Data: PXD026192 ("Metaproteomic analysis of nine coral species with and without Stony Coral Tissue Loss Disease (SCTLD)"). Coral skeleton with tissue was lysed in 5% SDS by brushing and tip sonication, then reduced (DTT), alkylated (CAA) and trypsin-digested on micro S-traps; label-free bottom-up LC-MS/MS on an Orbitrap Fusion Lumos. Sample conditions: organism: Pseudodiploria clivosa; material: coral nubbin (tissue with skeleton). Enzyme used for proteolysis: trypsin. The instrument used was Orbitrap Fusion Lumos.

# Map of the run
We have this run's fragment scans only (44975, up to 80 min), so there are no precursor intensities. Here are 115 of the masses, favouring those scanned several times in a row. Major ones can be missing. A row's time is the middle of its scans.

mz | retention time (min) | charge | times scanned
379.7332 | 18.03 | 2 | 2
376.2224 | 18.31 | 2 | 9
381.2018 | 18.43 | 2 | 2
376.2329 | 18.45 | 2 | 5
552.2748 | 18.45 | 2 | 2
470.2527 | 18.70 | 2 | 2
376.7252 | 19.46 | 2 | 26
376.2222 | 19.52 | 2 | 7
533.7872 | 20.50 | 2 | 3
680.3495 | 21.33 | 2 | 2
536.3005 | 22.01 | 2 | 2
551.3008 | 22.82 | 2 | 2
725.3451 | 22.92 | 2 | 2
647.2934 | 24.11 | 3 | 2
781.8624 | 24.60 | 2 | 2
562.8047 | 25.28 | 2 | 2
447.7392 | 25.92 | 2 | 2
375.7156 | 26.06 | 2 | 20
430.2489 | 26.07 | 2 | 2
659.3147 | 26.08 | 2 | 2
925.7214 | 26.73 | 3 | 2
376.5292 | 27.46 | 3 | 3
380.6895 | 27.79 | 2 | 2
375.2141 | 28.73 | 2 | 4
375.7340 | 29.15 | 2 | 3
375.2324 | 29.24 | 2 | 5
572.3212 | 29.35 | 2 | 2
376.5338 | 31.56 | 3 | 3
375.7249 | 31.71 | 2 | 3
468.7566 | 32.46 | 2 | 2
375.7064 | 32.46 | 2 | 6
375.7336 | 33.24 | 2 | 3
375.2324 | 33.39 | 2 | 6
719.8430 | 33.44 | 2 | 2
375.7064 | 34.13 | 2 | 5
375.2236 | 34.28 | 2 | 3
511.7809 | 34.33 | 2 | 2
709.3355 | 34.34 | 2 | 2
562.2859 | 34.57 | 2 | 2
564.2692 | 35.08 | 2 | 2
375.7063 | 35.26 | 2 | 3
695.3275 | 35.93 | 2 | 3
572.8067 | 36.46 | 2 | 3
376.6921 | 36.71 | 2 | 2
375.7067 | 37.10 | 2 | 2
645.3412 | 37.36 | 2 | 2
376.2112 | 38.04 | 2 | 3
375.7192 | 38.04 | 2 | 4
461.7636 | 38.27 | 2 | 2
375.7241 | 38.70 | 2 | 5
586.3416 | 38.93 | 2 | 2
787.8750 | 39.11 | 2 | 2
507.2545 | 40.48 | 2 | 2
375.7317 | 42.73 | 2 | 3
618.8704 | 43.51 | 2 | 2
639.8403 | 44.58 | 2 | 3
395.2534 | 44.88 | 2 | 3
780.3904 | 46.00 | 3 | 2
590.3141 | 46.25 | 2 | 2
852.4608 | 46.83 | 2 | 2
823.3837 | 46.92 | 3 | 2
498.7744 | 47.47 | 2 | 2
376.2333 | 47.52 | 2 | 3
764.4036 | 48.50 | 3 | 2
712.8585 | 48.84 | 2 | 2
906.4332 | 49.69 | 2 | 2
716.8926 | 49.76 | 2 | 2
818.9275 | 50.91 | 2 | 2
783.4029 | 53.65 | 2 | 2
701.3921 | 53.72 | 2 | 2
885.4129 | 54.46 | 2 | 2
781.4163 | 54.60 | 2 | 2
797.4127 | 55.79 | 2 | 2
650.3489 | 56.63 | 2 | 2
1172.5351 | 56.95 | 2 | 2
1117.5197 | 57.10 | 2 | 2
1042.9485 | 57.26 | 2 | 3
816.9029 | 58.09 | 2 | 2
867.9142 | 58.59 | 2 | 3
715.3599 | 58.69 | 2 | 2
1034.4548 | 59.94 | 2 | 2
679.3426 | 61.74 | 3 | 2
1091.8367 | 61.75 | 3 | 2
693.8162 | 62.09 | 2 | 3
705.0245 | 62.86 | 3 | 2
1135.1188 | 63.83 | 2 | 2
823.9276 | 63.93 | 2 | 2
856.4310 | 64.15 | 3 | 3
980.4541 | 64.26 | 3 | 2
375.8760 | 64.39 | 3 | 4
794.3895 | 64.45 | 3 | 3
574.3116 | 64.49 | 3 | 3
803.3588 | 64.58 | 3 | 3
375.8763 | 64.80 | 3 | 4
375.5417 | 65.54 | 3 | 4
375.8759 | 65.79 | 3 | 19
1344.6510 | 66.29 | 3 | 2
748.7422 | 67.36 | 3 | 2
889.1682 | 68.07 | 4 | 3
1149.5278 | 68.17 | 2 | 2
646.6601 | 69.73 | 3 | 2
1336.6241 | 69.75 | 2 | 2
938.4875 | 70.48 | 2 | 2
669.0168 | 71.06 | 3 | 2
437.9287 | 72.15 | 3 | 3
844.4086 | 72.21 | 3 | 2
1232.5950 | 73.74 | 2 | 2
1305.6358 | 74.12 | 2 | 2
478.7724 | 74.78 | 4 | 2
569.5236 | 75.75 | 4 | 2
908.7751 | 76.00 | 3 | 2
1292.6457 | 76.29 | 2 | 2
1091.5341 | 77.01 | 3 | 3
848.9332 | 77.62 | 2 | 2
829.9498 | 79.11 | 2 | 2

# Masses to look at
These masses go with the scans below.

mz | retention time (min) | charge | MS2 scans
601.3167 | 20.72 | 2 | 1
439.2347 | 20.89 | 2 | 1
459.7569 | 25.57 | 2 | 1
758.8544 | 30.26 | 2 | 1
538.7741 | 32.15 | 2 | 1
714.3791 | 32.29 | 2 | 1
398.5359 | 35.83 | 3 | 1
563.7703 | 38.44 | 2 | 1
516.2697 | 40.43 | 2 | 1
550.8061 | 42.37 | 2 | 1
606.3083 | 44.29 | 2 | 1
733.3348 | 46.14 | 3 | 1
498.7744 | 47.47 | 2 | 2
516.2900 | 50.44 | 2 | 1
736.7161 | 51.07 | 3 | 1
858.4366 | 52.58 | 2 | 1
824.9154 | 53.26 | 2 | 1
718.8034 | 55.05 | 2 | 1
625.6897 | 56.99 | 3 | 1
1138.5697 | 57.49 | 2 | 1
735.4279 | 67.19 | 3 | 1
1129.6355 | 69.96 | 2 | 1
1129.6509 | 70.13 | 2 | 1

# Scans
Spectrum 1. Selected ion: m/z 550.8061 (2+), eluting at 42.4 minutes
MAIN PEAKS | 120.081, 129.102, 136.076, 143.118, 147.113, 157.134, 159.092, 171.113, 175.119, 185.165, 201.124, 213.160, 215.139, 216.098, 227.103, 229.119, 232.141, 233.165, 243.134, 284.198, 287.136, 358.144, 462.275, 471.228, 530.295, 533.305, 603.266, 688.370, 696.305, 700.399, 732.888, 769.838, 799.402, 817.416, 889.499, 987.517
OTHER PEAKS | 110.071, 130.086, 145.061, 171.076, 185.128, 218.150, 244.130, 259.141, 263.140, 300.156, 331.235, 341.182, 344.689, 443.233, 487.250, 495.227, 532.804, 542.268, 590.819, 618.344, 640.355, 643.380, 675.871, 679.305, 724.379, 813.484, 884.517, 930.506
Putative peptide: LGLEPEMIAK - high, 99%
Assignments: {"y1-H2O": 129.102, "y1-NH3": 130.086, "a2": 143.118, "y1": 147.113, "b2": 171.113, "y2-NH3": 201.124, "y2": 218.150, "b3": 284.198, "int. GLE": 300.156, "y3": 331.235, "y6^2": 344.689, "int. PEM": 358.144, "y4": 462.275, "int. PEMI": 471.228, "int. PEMIA": 542.268, "y6": 688.370, "y7-H2O": 799.402, "y7": 817.416, "y9": 987.517}

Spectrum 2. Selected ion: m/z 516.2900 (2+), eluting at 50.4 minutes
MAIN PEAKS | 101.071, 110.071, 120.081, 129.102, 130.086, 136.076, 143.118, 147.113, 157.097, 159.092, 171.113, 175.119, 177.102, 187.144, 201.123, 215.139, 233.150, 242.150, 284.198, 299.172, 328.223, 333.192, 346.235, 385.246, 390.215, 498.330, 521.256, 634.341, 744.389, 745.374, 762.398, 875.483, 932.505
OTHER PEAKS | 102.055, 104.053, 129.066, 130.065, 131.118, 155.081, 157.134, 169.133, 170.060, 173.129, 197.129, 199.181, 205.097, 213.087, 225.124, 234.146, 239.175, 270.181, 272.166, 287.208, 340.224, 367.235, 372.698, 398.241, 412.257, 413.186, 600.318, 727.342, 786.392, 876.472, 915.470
Putative peptide: VGLQLMGWK - high, 99%
Assignments: {"Imm-Q": 101.071, "Imm-M": 104.053, "a2": 129.102, "y1-NH3": 130.086, "int. GL-CO": 143.118, "y1": 147.113, "b2": 157.097, "Imm-W": 159.092, "int. GL": 171.113, "int. LQ": 242.150, "b3": 270.181, "int. GLQ": 299.172, "y2": 333.192, "y3": 390.215, "b4": 398.241, "int. GLQL": 412.257, "y4": 521.256, "y5": 634.341, "y6-NH3": 745.374, "y6": 762.398, "y7": 875.483, "y8-NH3": 915.470, "y8": 932.505}

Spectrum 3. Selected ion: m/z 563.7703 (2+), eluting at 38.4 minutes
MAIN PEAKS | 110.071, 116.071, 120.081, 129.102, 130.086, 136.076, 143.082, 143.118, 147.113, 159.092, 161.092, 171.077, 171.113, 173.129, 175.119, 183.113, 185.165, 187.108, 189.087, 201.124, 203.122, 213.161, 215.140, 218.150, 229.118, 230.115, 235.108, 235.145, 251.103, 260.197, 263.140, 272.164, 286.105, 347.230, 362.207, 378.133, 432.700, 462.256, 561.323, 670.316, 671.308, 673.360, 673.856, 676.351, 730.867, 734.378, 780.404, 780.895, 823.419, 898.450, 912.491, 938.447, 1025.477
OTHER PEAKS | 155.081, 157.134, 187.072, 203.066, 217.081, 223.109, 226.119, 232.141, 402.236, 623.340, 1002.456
Putative peptide: TSN(deam)FN(deam)VDSLK - high, 99%
Assignments: {"Imm-F": 120.081, "y1-H2O": 129.102, "y1-NH3": 130.086, "y1": 147.113, "a2": 161.092, "b2-H2O": 171.077, "b2": 189.087, "y2": 260.197, "b3-H2O": 286.105, "y3": 347.230, "y4": 462.256, "y5": 561.323, "y6": 676.351, "y7": 823.419, "y8": 938.447, "y9": 1025.477}

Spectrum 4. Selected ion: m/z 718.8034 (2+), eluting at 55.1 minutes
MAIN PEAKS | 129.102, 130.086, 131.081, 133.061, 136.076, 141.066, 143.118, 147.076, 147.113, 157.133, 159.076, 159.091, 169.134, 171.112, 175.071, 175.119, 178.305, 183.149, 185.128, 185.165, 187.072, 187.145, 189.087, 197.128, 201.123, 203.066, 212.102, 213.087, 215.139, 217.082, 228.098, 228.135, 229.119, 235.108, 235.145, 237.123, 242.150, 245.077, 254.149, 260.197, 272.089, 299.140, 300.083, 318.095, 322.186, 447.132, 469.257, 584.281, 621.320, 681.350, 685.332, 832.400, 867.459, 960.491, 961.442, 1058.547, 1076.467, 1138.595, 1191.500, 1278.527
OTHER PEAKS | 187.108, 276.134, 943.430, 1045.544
Putative peptide: ASSDDEFTN(deam)FFR - high, 99%
Assignments: {"a2": 131.081, "b2-H2O": 141.066, "b2": 159.076, "y1": 175.119, "b3-H2O": 228.098, "int. SDD-H2O": 300.083, "int. SDD": 318.095, "y2": 322.186, "y3": 469.257, "y4": 584.281, "y5": 685.332, "y6": 832.400, "y7-H2O": 943.430, "y7": 961.442, "y8": 1076.467, "y9": 1191.500, "y10": 1278.527}

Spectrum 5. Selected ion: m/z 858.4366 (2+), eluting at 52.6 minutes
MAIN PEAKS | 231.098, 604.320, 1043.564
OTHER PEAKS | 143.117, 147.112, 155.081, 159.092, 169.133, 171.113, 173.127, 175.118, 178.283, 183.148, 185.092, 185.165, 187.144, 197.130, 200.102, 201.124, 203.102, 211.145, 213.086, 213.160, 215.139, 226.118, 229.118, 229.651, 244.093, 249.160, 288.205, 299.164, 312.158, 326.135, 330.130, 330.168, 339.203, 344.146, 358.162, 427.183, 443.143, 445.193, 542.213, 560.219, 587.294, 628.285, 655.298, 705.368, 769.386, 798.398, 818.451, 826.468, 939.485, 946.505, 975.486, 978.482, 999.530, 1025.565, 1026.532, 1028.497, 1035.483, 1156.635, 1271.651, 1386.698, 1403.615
Putative peptide: TEVDDIPGALTPFQGR - high, 99%
Assignments: {"int. PG": 155.081, "y1": 175.118, "int. IP-CO": 183.148, "int. LT-CO": 187.144, "int. LT-H2O": 197.130, "int. EV-CO": 201.124, "a2": 203.102, "int. IP": 211.145, "b2-H2O": 213.086, "int. LT": 215.139, "int. PGA": 226.118, "int. EV": 229.118, "b2": 231.098, "b3-H2O": 312.158, "int. EVD-H2O": 326.135, "int. VDD": 330.130, "b3": 330.168, "int. IPGA": 339.203, "int. EVD": 344.146, "b4-H2O": 427.183, "b4": 445.193, "b5-H2O": 542.213, "b5": 560.219, "y5-NH3": 587.294, "y5": 604.320, "b6-H2O": 655.298, "y6": 705.368, "y7": 818.451, "y9": 946.505, "y10-H2O": 1025.565, "y10-NH3": 1026.532, "y10": 1043.564, "y11": 1156.635, "y13": 1386.698}

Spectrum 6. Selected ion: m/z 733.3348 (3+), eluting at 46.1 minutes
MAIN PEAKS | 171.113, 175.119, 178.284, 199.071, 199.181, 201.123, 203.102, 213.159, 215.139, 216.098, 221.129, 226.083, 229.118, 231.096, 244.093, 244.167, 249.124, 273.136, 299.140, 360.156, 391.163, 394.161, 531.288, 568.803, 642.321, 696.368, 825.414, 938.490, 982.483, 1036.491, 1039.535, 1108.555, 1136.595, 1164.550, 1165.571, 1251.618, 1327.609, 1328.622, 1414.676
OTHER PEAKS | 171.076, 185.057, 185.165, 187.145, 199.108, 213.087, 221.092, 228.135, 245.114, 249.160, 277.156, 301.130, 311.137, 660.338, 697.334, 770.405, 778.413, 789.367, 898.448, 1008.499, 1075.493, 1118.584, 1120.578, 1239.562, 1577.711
Putative peptide: NEFTEYYDPTLEETYRK - high, 99%
Assignments: {"a2": 216.098, "b2-H2O": 226.083, "b2": 244.093, "b3": 391.163, "int. TEY": 394.161, "y9^2": 568.803, "y5": 696.368, "y12^2": 789.367, "y6": 825.414, "y7": 938.490, "y8": 1039.535, "y9-H2O": 1118.584, "y9": 1136.595, "y10": 1251.618, "y11": 1414.676}

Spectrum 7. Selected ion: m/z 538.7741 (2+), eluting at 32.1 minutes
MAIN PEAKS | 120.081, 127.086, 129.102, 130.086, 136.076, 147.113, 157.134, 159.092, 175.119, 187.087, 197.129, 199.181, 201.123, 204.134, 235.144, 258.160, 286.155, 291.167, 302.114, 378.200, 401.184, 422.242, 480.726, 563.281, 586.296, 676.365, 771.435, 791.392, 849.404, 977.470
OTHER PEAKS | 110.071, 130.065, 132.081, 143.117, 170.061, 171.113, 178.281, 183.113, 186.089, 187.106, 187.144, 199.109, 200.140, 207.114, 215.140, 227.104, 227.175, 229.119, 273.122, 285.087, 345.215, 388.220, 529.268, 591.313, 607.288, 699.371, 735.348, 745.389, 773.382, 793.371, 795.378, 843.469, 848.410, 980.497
Putative peptide: VWDIGQSSGK - high, 99%
Assignments: {"y1-H2O": 129.102, "y1-NH3": 130.086, "int. IG-CO": 143.117, "y1": 147.113, "Imm-W": 159.092, "int. IG": 171.113, "int. GQ": 186.089, "y2-NH3": 187.106, "int. DI-CO": 201.123, "y2": 204.134, "int. DI": 229.119, "a2": 258.160, "int. GQS": 273.122, "b2": 286.155, "y3": 291.167, "int. WD": 302.114, "y4": 378.200, "b3": 401.184, "y9-NH3^2": 480.726, "y6": 563.281, "y7": 676.365, "y8-H2O": 773.382, "y8": 791.392, "y9": 977.470}

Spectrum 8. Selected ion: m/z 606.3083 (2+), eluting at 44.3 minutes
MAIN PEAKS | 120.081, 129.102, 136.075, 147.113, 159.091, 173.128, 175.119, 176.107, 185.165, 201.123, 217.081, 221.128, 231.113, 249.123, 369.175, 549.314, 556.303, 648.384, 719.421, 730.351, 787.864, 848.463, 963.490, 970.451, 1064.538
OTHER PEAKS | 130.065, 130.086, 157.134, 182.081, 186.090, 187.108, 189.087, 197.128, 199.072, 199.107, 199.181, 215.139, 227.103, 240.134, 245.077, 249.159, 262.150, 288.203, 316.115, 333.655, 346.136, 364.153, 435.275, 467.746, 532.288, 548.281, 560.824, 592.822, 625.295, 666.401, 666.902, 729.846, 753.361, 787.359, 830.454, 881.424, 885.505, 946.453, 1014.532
Putative peptide: FTDEAVNFIR - high, 99%
Assignments: {"Imm-F": 120.081, "y1": 175.119, "int. TD-CO": 189.087, "int. TD-H2O": 199.072, "int. TD": 217.081, "a2": 221.128, "b2-H2O": 231.113, "int. DE": 245.077, "b2": 249.123, "y2": 288.203, "int. DEA": 316.115, "b3-H2O": 346.136, "b3": 364.153, "y3": 435.275, "y4-NH3": 532.288, "y4": 549.314, "y5": 648.384, "y6": 719.421, "y7-H2O": 830.454, "y7": 848.463, "y8": 963.490, "y9": 1064.538}

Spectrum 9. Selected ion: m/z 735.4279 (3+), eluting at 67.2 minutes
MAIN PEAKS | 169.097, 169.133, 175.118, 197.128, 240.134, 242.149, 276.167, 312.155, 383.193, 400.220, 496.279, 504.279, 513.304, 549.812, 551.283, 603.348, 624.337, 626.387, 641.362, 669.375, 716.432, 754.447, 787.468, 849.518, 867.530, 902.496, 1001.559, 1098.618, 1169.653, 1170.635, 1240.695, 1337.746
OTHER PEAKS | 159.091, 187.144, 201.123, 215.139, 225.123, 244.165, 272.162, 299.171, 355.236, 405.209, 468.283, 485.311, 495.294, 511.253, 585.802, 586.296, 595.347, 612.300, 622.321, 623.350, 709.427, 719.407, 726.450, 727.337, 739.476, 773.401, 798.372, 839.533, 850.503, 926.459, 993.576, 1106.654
Putative peptide: none found

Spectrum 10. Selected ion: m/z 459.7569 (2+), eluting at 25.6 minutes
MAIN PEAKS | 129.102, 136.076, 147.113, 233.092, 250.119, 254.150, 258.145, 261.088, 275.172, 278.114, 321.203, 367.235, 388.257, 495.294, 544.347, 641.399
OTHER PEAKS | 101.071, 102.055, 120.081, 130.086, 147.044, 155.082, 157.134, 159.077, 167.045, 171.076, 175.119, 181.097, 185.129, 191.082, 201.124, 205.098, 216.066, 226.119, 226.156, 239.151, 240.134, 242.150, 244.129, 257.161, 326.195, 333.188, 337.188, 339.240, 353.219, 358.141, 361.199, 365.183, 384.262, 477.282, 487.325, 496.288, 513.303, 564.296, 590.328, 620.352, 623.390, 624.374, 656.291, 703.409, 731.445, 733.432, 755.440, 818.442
Putative peptide: YNPGVLQK - high, 99%
Assignments: {"Imm-Q": 101.071, "y1-H2O": 129.102, "y1-NH3": 130.086, "Imm-Y": 136.076, "y1": 147.113, "int. PG": 155.082, "int. LQ": 242.150, "a2": 250.119, "int. PGV": 254.150, "y2-H2O": 257.161, "y2-NH3": 258.145, "b2-NH3": 261.088, "y2": 275.172, "b2": 278.114, "y6^2": 321.203, "b3-NH3": 358.141, "int. PGVL": 367.235, "y3": 388.257, "y4": 487.325, "int. PGVLQ": 495.294, "y5": 544.347, "y6-NH3": 624.374, "y6": 641.399, "y7": 755.440}

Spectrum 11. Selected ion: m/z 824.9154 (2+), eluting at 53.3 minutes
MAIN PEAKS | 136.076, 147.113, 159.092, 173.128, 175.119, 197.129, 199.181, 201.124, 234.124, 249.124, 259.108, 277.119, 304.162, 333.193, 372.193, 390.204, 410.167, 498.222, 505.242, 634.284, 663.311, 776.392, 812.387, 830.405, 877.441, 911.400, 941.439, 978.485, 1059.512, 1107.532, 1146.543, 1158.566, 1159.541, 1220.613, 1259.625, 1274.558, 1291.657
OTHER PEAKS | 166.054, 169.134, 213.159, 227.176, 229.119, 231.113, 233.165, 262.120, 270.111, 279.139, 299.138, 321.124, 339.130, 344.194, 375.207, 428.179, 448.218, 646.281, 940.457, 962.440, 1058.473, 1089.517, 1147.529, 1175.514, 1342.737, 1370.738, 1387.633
Putative peptide: EFLLSTQPVEGN(deam)WK - high, 99%
Assignments: {"y1": 147.113, "Imm-W": 159.092, "int. PV-CO": 169.134, "int. LS-CO": 173.128, "int. PV": 197.129, "int. LL-CO": 199.181, "int. LS": 201.124, "int. LL": 227.176, "int. VE": 229.119, "a2": 249.124, "b2-H2O": 259.108, "b2": 277.119, "y2": 333.193, "b3-H2O": 372.193, "b3": 390.204, "y3": 448.218, "int. PVEGN(deam)": 498.222, "y4": 505.242, "y5": 634.284, "y7-H2O": 812.387, "y7": 830.405, "y8-H2O": 940.457, "y8-NH3": 941.439, "y9": 1059.512, "y10": 1146.543, "y11": 1259.625}

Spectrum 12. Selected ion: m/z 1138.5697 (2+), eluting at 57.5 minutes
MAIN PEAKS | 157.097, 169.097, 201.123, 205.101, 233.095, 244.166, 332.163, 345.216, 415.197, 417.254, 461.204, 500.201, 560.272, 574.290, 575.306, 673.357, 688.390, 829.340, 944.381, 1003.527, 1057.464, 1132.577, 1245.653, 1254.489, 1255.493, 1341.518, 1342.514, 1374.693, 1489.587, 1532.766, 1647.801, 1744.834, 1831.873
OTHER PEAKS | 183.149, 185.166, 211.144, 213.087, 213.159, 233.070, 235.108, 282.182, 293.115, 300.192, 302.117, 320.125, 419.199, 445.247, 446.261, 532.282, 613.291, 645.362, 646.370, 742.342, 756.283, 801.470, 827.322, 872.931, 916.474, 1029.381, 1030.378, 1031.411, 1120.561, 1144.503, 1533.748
Putative peptide: TMVISPDGTELESEIIETSPK - high, 99%
Assignments: {"int. VI-CO": 185.166, "int. IS": 201.123, "a2": 205.101, "int. PD": 213.087, "int. VI": 213.159, "b2": 233.095, "y2": 244.166, "int. VIS-H2O": 282.182, "int. VIS": 300.192, "b3": 332.163, "a4": 417.254, "b4": 445.247, "int. PDGTE": 500.201, "b5": 532.282, "y16^2": 872.931, "y9": 1003.527, "y10": 1132.577, "y11": 1245.653, "y12": 1374.693, "y14": 1532.766, "y15": 1647.801, "y16": 1744.834, "y17": 1831.873}

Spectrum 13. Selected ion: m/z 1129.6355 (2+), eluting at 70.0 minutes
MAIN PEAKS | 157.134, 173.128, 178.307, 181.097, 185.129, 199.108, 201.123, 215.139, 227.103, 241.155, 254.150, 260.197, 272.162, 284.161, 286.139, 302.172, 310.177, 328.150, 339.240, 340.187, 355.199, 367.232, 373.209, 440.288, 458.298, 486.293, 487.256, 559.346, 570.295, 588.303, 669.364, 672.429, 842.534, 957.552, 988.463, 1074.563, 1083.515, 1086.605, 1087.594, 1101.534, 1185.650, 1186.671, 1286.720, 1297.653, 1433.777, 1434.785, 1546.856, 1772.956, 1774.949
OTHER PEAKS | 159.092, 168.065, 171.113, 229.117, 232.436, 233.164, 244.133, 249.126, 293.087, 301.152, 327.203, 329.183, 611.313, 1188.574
Putative peptide: AISLTPEIFTVEN(deam)GLLTPTLK - high, 98%
Assignments: {"a2": 157.134, "int. GL": 171.113, "int. IS-CO": 173.128, "int. TP-H2O": 181.097, "b2": 185.129, "int. TP": 199.108, "int. IS": 201.123, "int. LT": 215.139, "int. PE": 227.103, "int. VE": 229.117, "b3-H2O": 254.150, "y2": 260.197, "b3": 272.162, "int. SLT-H2O": 284.161, "int. N(deam)GL": 286.139, "int. SLT": 302.172, "int. TPE": 328.150, "int. PEI": 340.187, "b4-H2O": 367.232, "y4-H2O": 440.288, "y4": 458.298, "b5": 486.293, "int. PEIF": 487.256, "y5": 559.346, "int. PEIFT": 588.303, "y6": 672.429, "y8": 842.534, "y10": 1086.605, "y12": 1286.720, "y13": 1433.777, "y13 13C": 1434.785, "y16": 1772.956}

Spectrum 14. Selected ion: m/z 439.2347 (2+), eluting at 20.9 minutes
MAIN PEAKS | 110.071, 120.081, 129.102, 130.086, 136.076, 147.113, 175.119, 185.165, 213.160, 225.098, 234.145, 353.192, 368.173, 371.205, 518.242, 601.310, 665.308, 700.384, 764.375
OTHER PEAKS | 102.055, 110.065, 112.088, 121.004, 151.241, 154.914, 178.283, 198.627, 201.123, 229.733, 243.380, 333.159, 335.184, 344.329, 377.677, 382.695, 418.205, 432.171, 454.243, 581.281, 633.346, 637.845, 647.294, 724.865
Putative peptide: LVFM(ox)HSK - high, 98%
Assignments: {"Imm-H": 110.071, "Imm-F": 120.081, "y1-H2O": 129.102, "y1-NH3": 130.086, "y1": 147.113, "a2": 185.165, "b2": 213.160, "int. HS": 225.098, "y2": 234.145, "y5^2": 333.159, "y3-H2O": 353.192, "y3": 371.205, "y6^2": 382.695, "int. FM(ox)H": 432.171, "y4-CH4SO": 454.243, "y4": 518.242, "y5-CH4SO": 601.310, "y5-H2O": 647.294, "y5": 665.308, "y6": 764.375}

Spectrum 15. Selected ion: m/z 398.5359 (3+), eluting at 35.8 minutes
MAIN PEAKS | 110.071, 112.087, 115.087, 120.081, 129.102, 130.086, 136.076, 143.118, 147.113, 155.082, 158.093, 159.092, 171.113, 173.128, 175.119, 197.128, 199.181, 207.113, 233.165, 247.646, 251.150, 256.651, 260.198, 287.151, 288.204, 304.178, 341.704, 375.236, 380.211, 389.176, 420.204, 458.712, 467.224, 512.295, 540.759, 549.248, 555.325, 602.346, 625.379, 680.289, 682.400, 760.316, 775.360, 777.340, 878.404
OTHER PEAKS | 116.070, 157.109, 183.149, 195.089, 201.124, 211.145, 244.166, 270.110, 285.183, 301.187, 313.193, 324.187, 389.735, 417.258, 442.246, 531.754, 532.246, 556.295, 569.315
Putative peptide: LFRPMENMR - high, 99%
Assignments: {"Imm-R-NH3": 112.087, "Imm-F": 120.081, "y1-H2O": 157.109, "y1-NH3": 158.093, "y1": 175.119, "a2": 233.165, "y6^2": 389.176, "b3": 417.258, "y3": 420.204, "y7-NH3^2": 458.712, "y7^2": 467.224, "y8-H2O^2": 531.754, "y8-NH3^2": 532.246, "y8^2": 540.759, "y4": 549.248, "y5": 680.289, "y6-NH3": 760.316, "y6": 777.340}

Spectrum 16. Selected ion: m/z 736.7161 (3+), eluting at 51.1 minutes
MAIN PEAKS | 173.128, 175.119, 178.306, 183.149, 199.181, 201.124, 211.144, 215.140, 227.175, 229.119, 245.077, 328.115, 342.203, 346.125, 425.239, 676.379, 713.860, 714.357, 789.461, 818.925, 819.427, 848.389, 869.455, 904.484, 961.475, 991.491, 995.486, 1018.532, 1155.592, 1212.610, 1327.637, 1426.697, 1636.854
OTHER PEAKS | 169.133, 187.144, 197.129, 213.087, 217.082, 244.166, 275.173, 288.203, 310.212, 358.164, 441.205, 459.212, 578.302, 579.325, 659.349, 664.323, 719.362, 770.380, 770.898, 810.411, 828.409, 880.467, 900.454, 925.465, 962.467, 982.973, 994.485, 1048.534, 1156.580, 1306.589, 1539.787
Putative peptide: ILDETPLVDGHNDIPYQIR - high, 99%
Assignments: {"y1": 175.119, "int. PL-CO": 183.149, "a2": 199.181, "int. LD-CO": 201.124, "int. PL": 211.144, "int. DE-CO": 217.082, "b2": 227.175, "int. LD": 229.119, "int. DE": 245.077, "y2": 288.203, "int. PLV": 310.212, "int. DET-H2O": 328.115, "b3": 342.203, "int. DET": 346.125, "int. PLVD": 425.239, "int. LDET": 459.212, "y9^2": 578.302, "y4": 579.325, "y5-NH3": 659.349, "y11^2": 664.323, "y5": 676.379, "y12^2": 713.860, "y12^2 13C": 714.357, "y6": 789.461, "y14-NH3^2": 810.411, "y14^2": 818.925, "y14^2 13C": 819.427, "y15^2": 869.455, "y7": 904.484, "y16-NH3^2": 925.465, "y17-NH3^2": 982.973, "y17^2": 991.491, "y8": 1018.532, "y9": 1155.592, "y10": 1212.610, "y11": 1327.637, "y12": 1426.697, "y13": 1539.787, "y14": 1636.854}

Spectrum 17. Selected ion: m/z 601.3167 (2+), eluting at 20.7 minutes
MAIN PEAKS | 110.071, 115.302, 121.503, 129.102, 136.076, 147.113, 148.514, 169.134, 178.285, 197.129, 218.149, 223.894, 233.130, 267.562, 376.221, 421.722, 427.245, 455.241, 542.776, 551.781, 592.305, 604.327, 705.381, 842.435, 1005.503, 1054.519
Putative peptide: VPYHTVEGTAK - high, 99%
Assignments: {"Imm-H": 110.071, "y1-H2O": 129.102, "Imm-Y": 136.076, "y1": 147.113, "a2": 169.134, "b2": 197.129, "y2": 218.149, "y4": 376.221, "y8^2": 421.722, "y10-H2O^2": 542.776, "y10^2": 551.781, "parent-H2O^2": 592.305, "y6": 604.327, "y7": 705.381, "y8": 842.435, "y9": 1005.503}

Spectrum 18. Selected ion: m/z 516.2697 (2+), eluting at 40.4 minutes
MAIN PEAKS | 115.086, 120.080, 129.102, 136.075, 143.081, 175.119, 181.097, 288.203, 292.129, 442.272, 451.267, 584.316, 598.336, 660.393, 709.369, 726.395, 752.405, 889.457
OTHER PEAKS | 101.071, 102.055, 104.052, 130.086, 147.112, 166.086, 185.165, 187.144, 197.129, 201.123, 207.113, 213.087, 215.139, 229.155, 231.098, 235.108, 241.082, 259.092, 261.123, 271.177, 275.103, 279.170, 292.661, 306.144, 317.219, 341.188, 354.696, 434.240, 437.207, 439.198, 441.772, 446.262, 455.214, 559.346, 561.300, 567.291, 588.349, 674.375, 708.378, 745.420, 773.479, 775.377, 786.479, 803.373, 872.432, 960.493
Putative peptide: AAYQFYIR - high, 99%
Assignments: {"Imm-Q": 101.071, "a2": 115.086, "Imm-F": 120.080, "Imm-Y": 136.075, "b2": 143.081, "y1": 175.119, "int. AY-CO": 207.113, "int. AY": 235.108, "y2-NH3": 271.177, "y2": 288.203, "int. YQ": 292.129, "b3": 306.144, "y3-NH3": 434.240, "int. YQF": 439.198, "y3": 451.267, "y4": 598.336, "y5-NH3": 709.369, "y5": 726.395, "y6-NH3": 872.432, "y6": 889.457, "y7": 960.493}

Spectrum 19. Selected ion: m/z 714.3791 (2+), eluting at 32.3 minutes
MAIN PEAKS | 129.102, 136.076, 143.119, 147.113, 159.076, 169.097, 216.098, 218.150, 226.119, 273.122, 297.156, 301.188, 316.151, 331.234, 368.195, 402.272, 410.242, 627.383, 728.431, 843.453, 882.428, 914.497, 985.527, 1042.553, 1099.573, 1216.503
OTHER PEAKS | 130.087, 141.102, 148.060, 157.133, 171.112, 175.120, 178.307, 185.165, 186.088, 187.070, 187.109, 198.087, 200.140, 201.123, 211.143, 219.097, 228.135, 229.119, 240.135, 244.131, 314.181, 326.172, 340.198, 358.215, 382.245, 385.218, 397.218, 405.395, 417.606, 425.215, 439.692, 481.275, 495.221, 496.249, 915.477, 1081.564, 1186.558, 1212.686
Putative peptide: TGGLGGAAN(deam)TPQAIAK - high, 99%
Assignments: {"y1-H2O": 129.102, "y1-NH3": 130.087, "int. GL-CO": 143.119, "y1": 147.113, "b2": 159.076, "int. GL": 171.112, "int. GGA": 186.088, "int. AN(deam)": 187.070, "b3-H2O": 198.087, "y2-H2O": 200.140, "y2-NH3": 201.123, "b3": 216.098, "y2": 218.150, "int. PQ": 226.119, "int. GGL": 228.135, "int. PQA": 297.156, "y3": 331.234, "b5-H2O": 368.195, "y4": 402.272, "int. PQAI": 410.242, "b6-H2O": 425.215, "int. PQAIA": 481.275, "b7-H2O": 496.249, "y6": 627.383, "y7": 728.431, "y8": 843.453, "y9": 914.497, "y10": 985.527, "y11": 1042.553, "y12-H2O": 1081.564, "y12": 1099.573}

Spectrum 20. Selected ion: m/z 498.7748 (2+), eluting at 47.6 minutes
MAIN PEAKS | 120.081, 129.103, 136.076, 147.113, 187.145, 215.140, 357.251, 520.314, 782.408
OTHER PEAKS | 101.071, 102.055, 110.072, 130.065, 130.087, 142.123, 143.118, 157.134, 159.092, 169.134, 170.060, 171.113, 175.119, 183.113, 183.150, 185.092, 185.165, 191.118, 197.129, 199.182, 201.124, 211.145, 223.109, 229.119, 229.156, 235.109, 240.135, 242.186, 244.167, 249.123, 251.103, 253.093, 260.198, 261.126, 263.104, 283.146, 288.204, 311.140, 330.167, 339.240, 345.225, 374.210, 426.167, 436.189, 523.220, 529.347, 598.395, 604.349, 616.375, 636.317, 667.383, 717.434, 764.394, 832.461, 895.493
Putative peptide: TLDFYPLK - high, 99%
Assignments: {"Imm-F": 120.081, "y1-H2O": 129.103, "y1-NH3": 130.087, "Imm-Y": 136.076, "y1": 147.113, "int. PL-CO": 183.150, "a2": 187.145, "b2-H2O": 197.129, "int. LD-CO": 201.124, "int. PL": 211.145, "b2": 215.140, "int. LD": 229.119, "int. DF-CO": 235.109, "y2-H2O": 242.186, "y2": 260.198, "int. YP": 261.126, "int. DF": 263.104, "int. FY-CO": 283.146, "int. FY": 311.140, "b3": 330.167, "y3-H2O": 339.240, "y3": 357.251, "int. YPL": 374.210, "int. DFY": 426.167, "y4": 520.314, "int. DFYP": 523.220, "y5": 667.383, "y6-H2O": 764.394, "y6": 782.408, "y7": 895.493}

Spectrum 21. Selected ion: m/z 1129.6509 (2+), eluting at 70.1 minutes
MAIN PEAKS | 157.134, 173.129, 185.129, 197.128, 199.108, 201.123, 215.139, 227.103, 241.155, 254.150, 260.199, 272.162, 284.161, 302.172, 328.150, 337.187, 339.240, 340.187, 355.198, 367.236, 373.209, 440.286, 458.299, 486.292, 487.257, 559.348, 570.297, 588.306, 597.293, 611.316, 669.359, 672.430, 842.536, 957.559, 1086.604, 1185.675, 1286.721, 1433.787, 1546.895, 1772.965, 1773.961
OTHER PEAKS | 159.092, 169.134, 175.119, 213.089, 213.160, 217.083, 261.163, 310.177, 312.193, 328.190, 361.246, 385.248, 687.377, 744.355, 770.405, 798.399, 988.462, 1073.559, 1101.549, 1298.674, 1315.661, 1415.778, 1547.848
The same precursor as scan 13 and at about the same time. Shared peaks include that scan's y4, y5, y6, y8, y10, y12, y13 and y16.
Putative peptide: AISLTPEIFTVEN(deam)GLLTPTLK - fairly high, 90%
Assignments: {"a2": 157.134, "int. IS-CO": 173.129, "b2": 185.129, "int. LT-H2O": 197.128, "int. TP": 199.108, "int. IS": 201.123, "int. LT": 215.139, "int. PE": 227.103, "b3-H2O": 254.150, "y2": 260.199, "b3": 272.162, "int. SLT-H2O": 284.161, "int. SLT": 302.172, "int. LTP": 312.193, "int. TPE": 328.150, "int. PEI": 340.187, "y3": 361.246, "b4-H2O": 367.236, "b4": 385.248, "y4-H2O": 440.286, "y4": 458.299, "b5": 486.292, "int. PEIF": 487.257, "y5": 559.348, "int. PEIFT": 588.306, "y6": 672.430, "int. PEIFTV": 687.377, "y8": 842.536, "y9": 957.559, "y10": 1086.604, "y11": 1185.675, "y12": 1286.721, "y13-H2O": 1415.778, "y13": 1433.787, "y14": 1546.895, "y16": 1772.965, "y16 13C": 1773.961}

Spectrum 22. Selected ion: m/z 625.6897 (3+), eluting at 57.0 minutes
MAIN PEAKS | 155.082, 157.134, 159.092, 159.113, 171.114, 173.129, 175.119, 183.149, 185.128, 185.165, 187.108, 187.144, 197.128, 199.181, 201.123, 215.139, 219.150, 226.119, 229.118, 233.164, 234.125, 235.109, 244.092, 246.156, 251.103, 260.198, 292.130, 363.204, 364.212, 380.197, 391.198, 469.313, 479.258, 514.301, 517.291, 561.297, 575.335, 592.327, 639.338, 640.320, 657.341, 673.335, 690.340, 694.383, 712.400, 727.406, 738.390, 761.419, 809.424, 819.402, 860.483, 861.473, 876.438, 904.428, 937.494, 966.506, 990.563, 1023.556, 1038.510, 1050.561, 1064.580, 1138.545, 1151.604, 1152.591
Putative peptide: YHGPAIVAQLIPTPAAQK - low, 50%
Assignments: {"y5": 514.301, "y7-H2O": 694.383, "y7": 712.400, "b7": 738.390, "b8": 809.424, "b9": 937.494, "b10": 1050.561}

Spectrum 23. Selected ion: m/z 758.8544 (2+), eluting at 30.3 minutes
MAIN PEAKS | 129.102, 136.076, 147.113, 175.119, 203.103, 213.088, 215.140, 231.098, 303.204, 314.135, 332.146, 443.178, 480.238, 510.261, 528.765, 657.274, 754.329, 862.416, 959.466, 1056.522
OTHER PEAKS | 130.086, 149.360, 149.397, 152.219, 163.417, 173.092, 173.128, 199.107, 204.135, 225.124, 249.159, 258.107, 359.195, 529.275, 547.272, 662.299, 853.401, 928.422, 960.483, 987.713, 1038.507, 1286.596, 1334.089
Putative peptide: TETEPPTVDEDVGK - high, 99%
Assignments: {"y1-H2O": 129.102, "y1-NH3": 130.086, "y1": 147.113, "int. PT": 199.107, "a2": 203.103, "y2": 204.135, "b2-H2O": 213.088, "b2": 231.098, "y3": 303.204, "b3-H2O": 314.135, "b3": 332.146, "b4-H2O": 443.178, "y9^2": 480.238, "y10^2": 528.765, "y5": 547.272, "int. PTVDED": 657.274, "y6": 662.299, "y8": 862.416, "y9": 959.466, "y10-H2O": 1038.507, "y10": 1056.522}

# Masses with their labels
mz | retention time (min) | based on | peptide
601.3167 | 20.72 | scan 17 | VPYHTVEGTAK
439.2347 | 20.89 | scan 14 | LVFM(ox)HSK
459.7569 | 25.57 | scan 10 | YNPGVLQK
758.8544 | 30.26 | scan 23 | TETEPPTVDEDVGK
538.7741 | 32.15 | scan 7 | VWDIGQSSGK
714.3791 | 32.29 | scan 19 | TGGLGGAAN(deam)TPQAIAK
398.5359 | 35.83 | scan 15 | LFRPMENMR
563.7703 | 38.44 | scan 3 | TSN(deam)FN(deam)VDSLK
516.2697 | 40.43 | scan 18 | AAYQFYIR
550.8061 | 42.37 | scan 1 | LGLEPEMIAK
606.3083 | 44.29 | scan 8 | FTDEAVNFIR
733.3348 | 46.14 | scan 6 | NEFTEYYDPTLEETYRK
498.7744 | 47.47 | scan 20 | TLDFYPLK
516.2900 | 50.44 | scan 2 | VGLQLMGWK
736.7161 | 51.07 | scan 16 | ILDETPLVDGHNDIPYQIR
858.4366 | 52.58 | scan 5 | TEVDDIPGALTPFQGR
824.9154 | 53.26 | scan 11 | EFLLSTQPVEGN(deam)WK
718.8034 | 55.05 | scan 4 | ASSDDEFTN(deam)FFR
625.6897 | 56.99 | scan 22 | YHGPAIVAQLIPTPAAQK (only a guess)
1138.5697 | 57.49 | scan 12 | TMVISPDGTELESEIIETSPK
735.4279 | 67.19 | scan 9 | unknown
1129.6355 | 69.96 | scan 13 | AISLTPEIFTVEN(deam)GLLTPTLK
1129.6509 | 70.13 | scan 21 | AISLTPEIFTVEN(deam)GLLTPTLK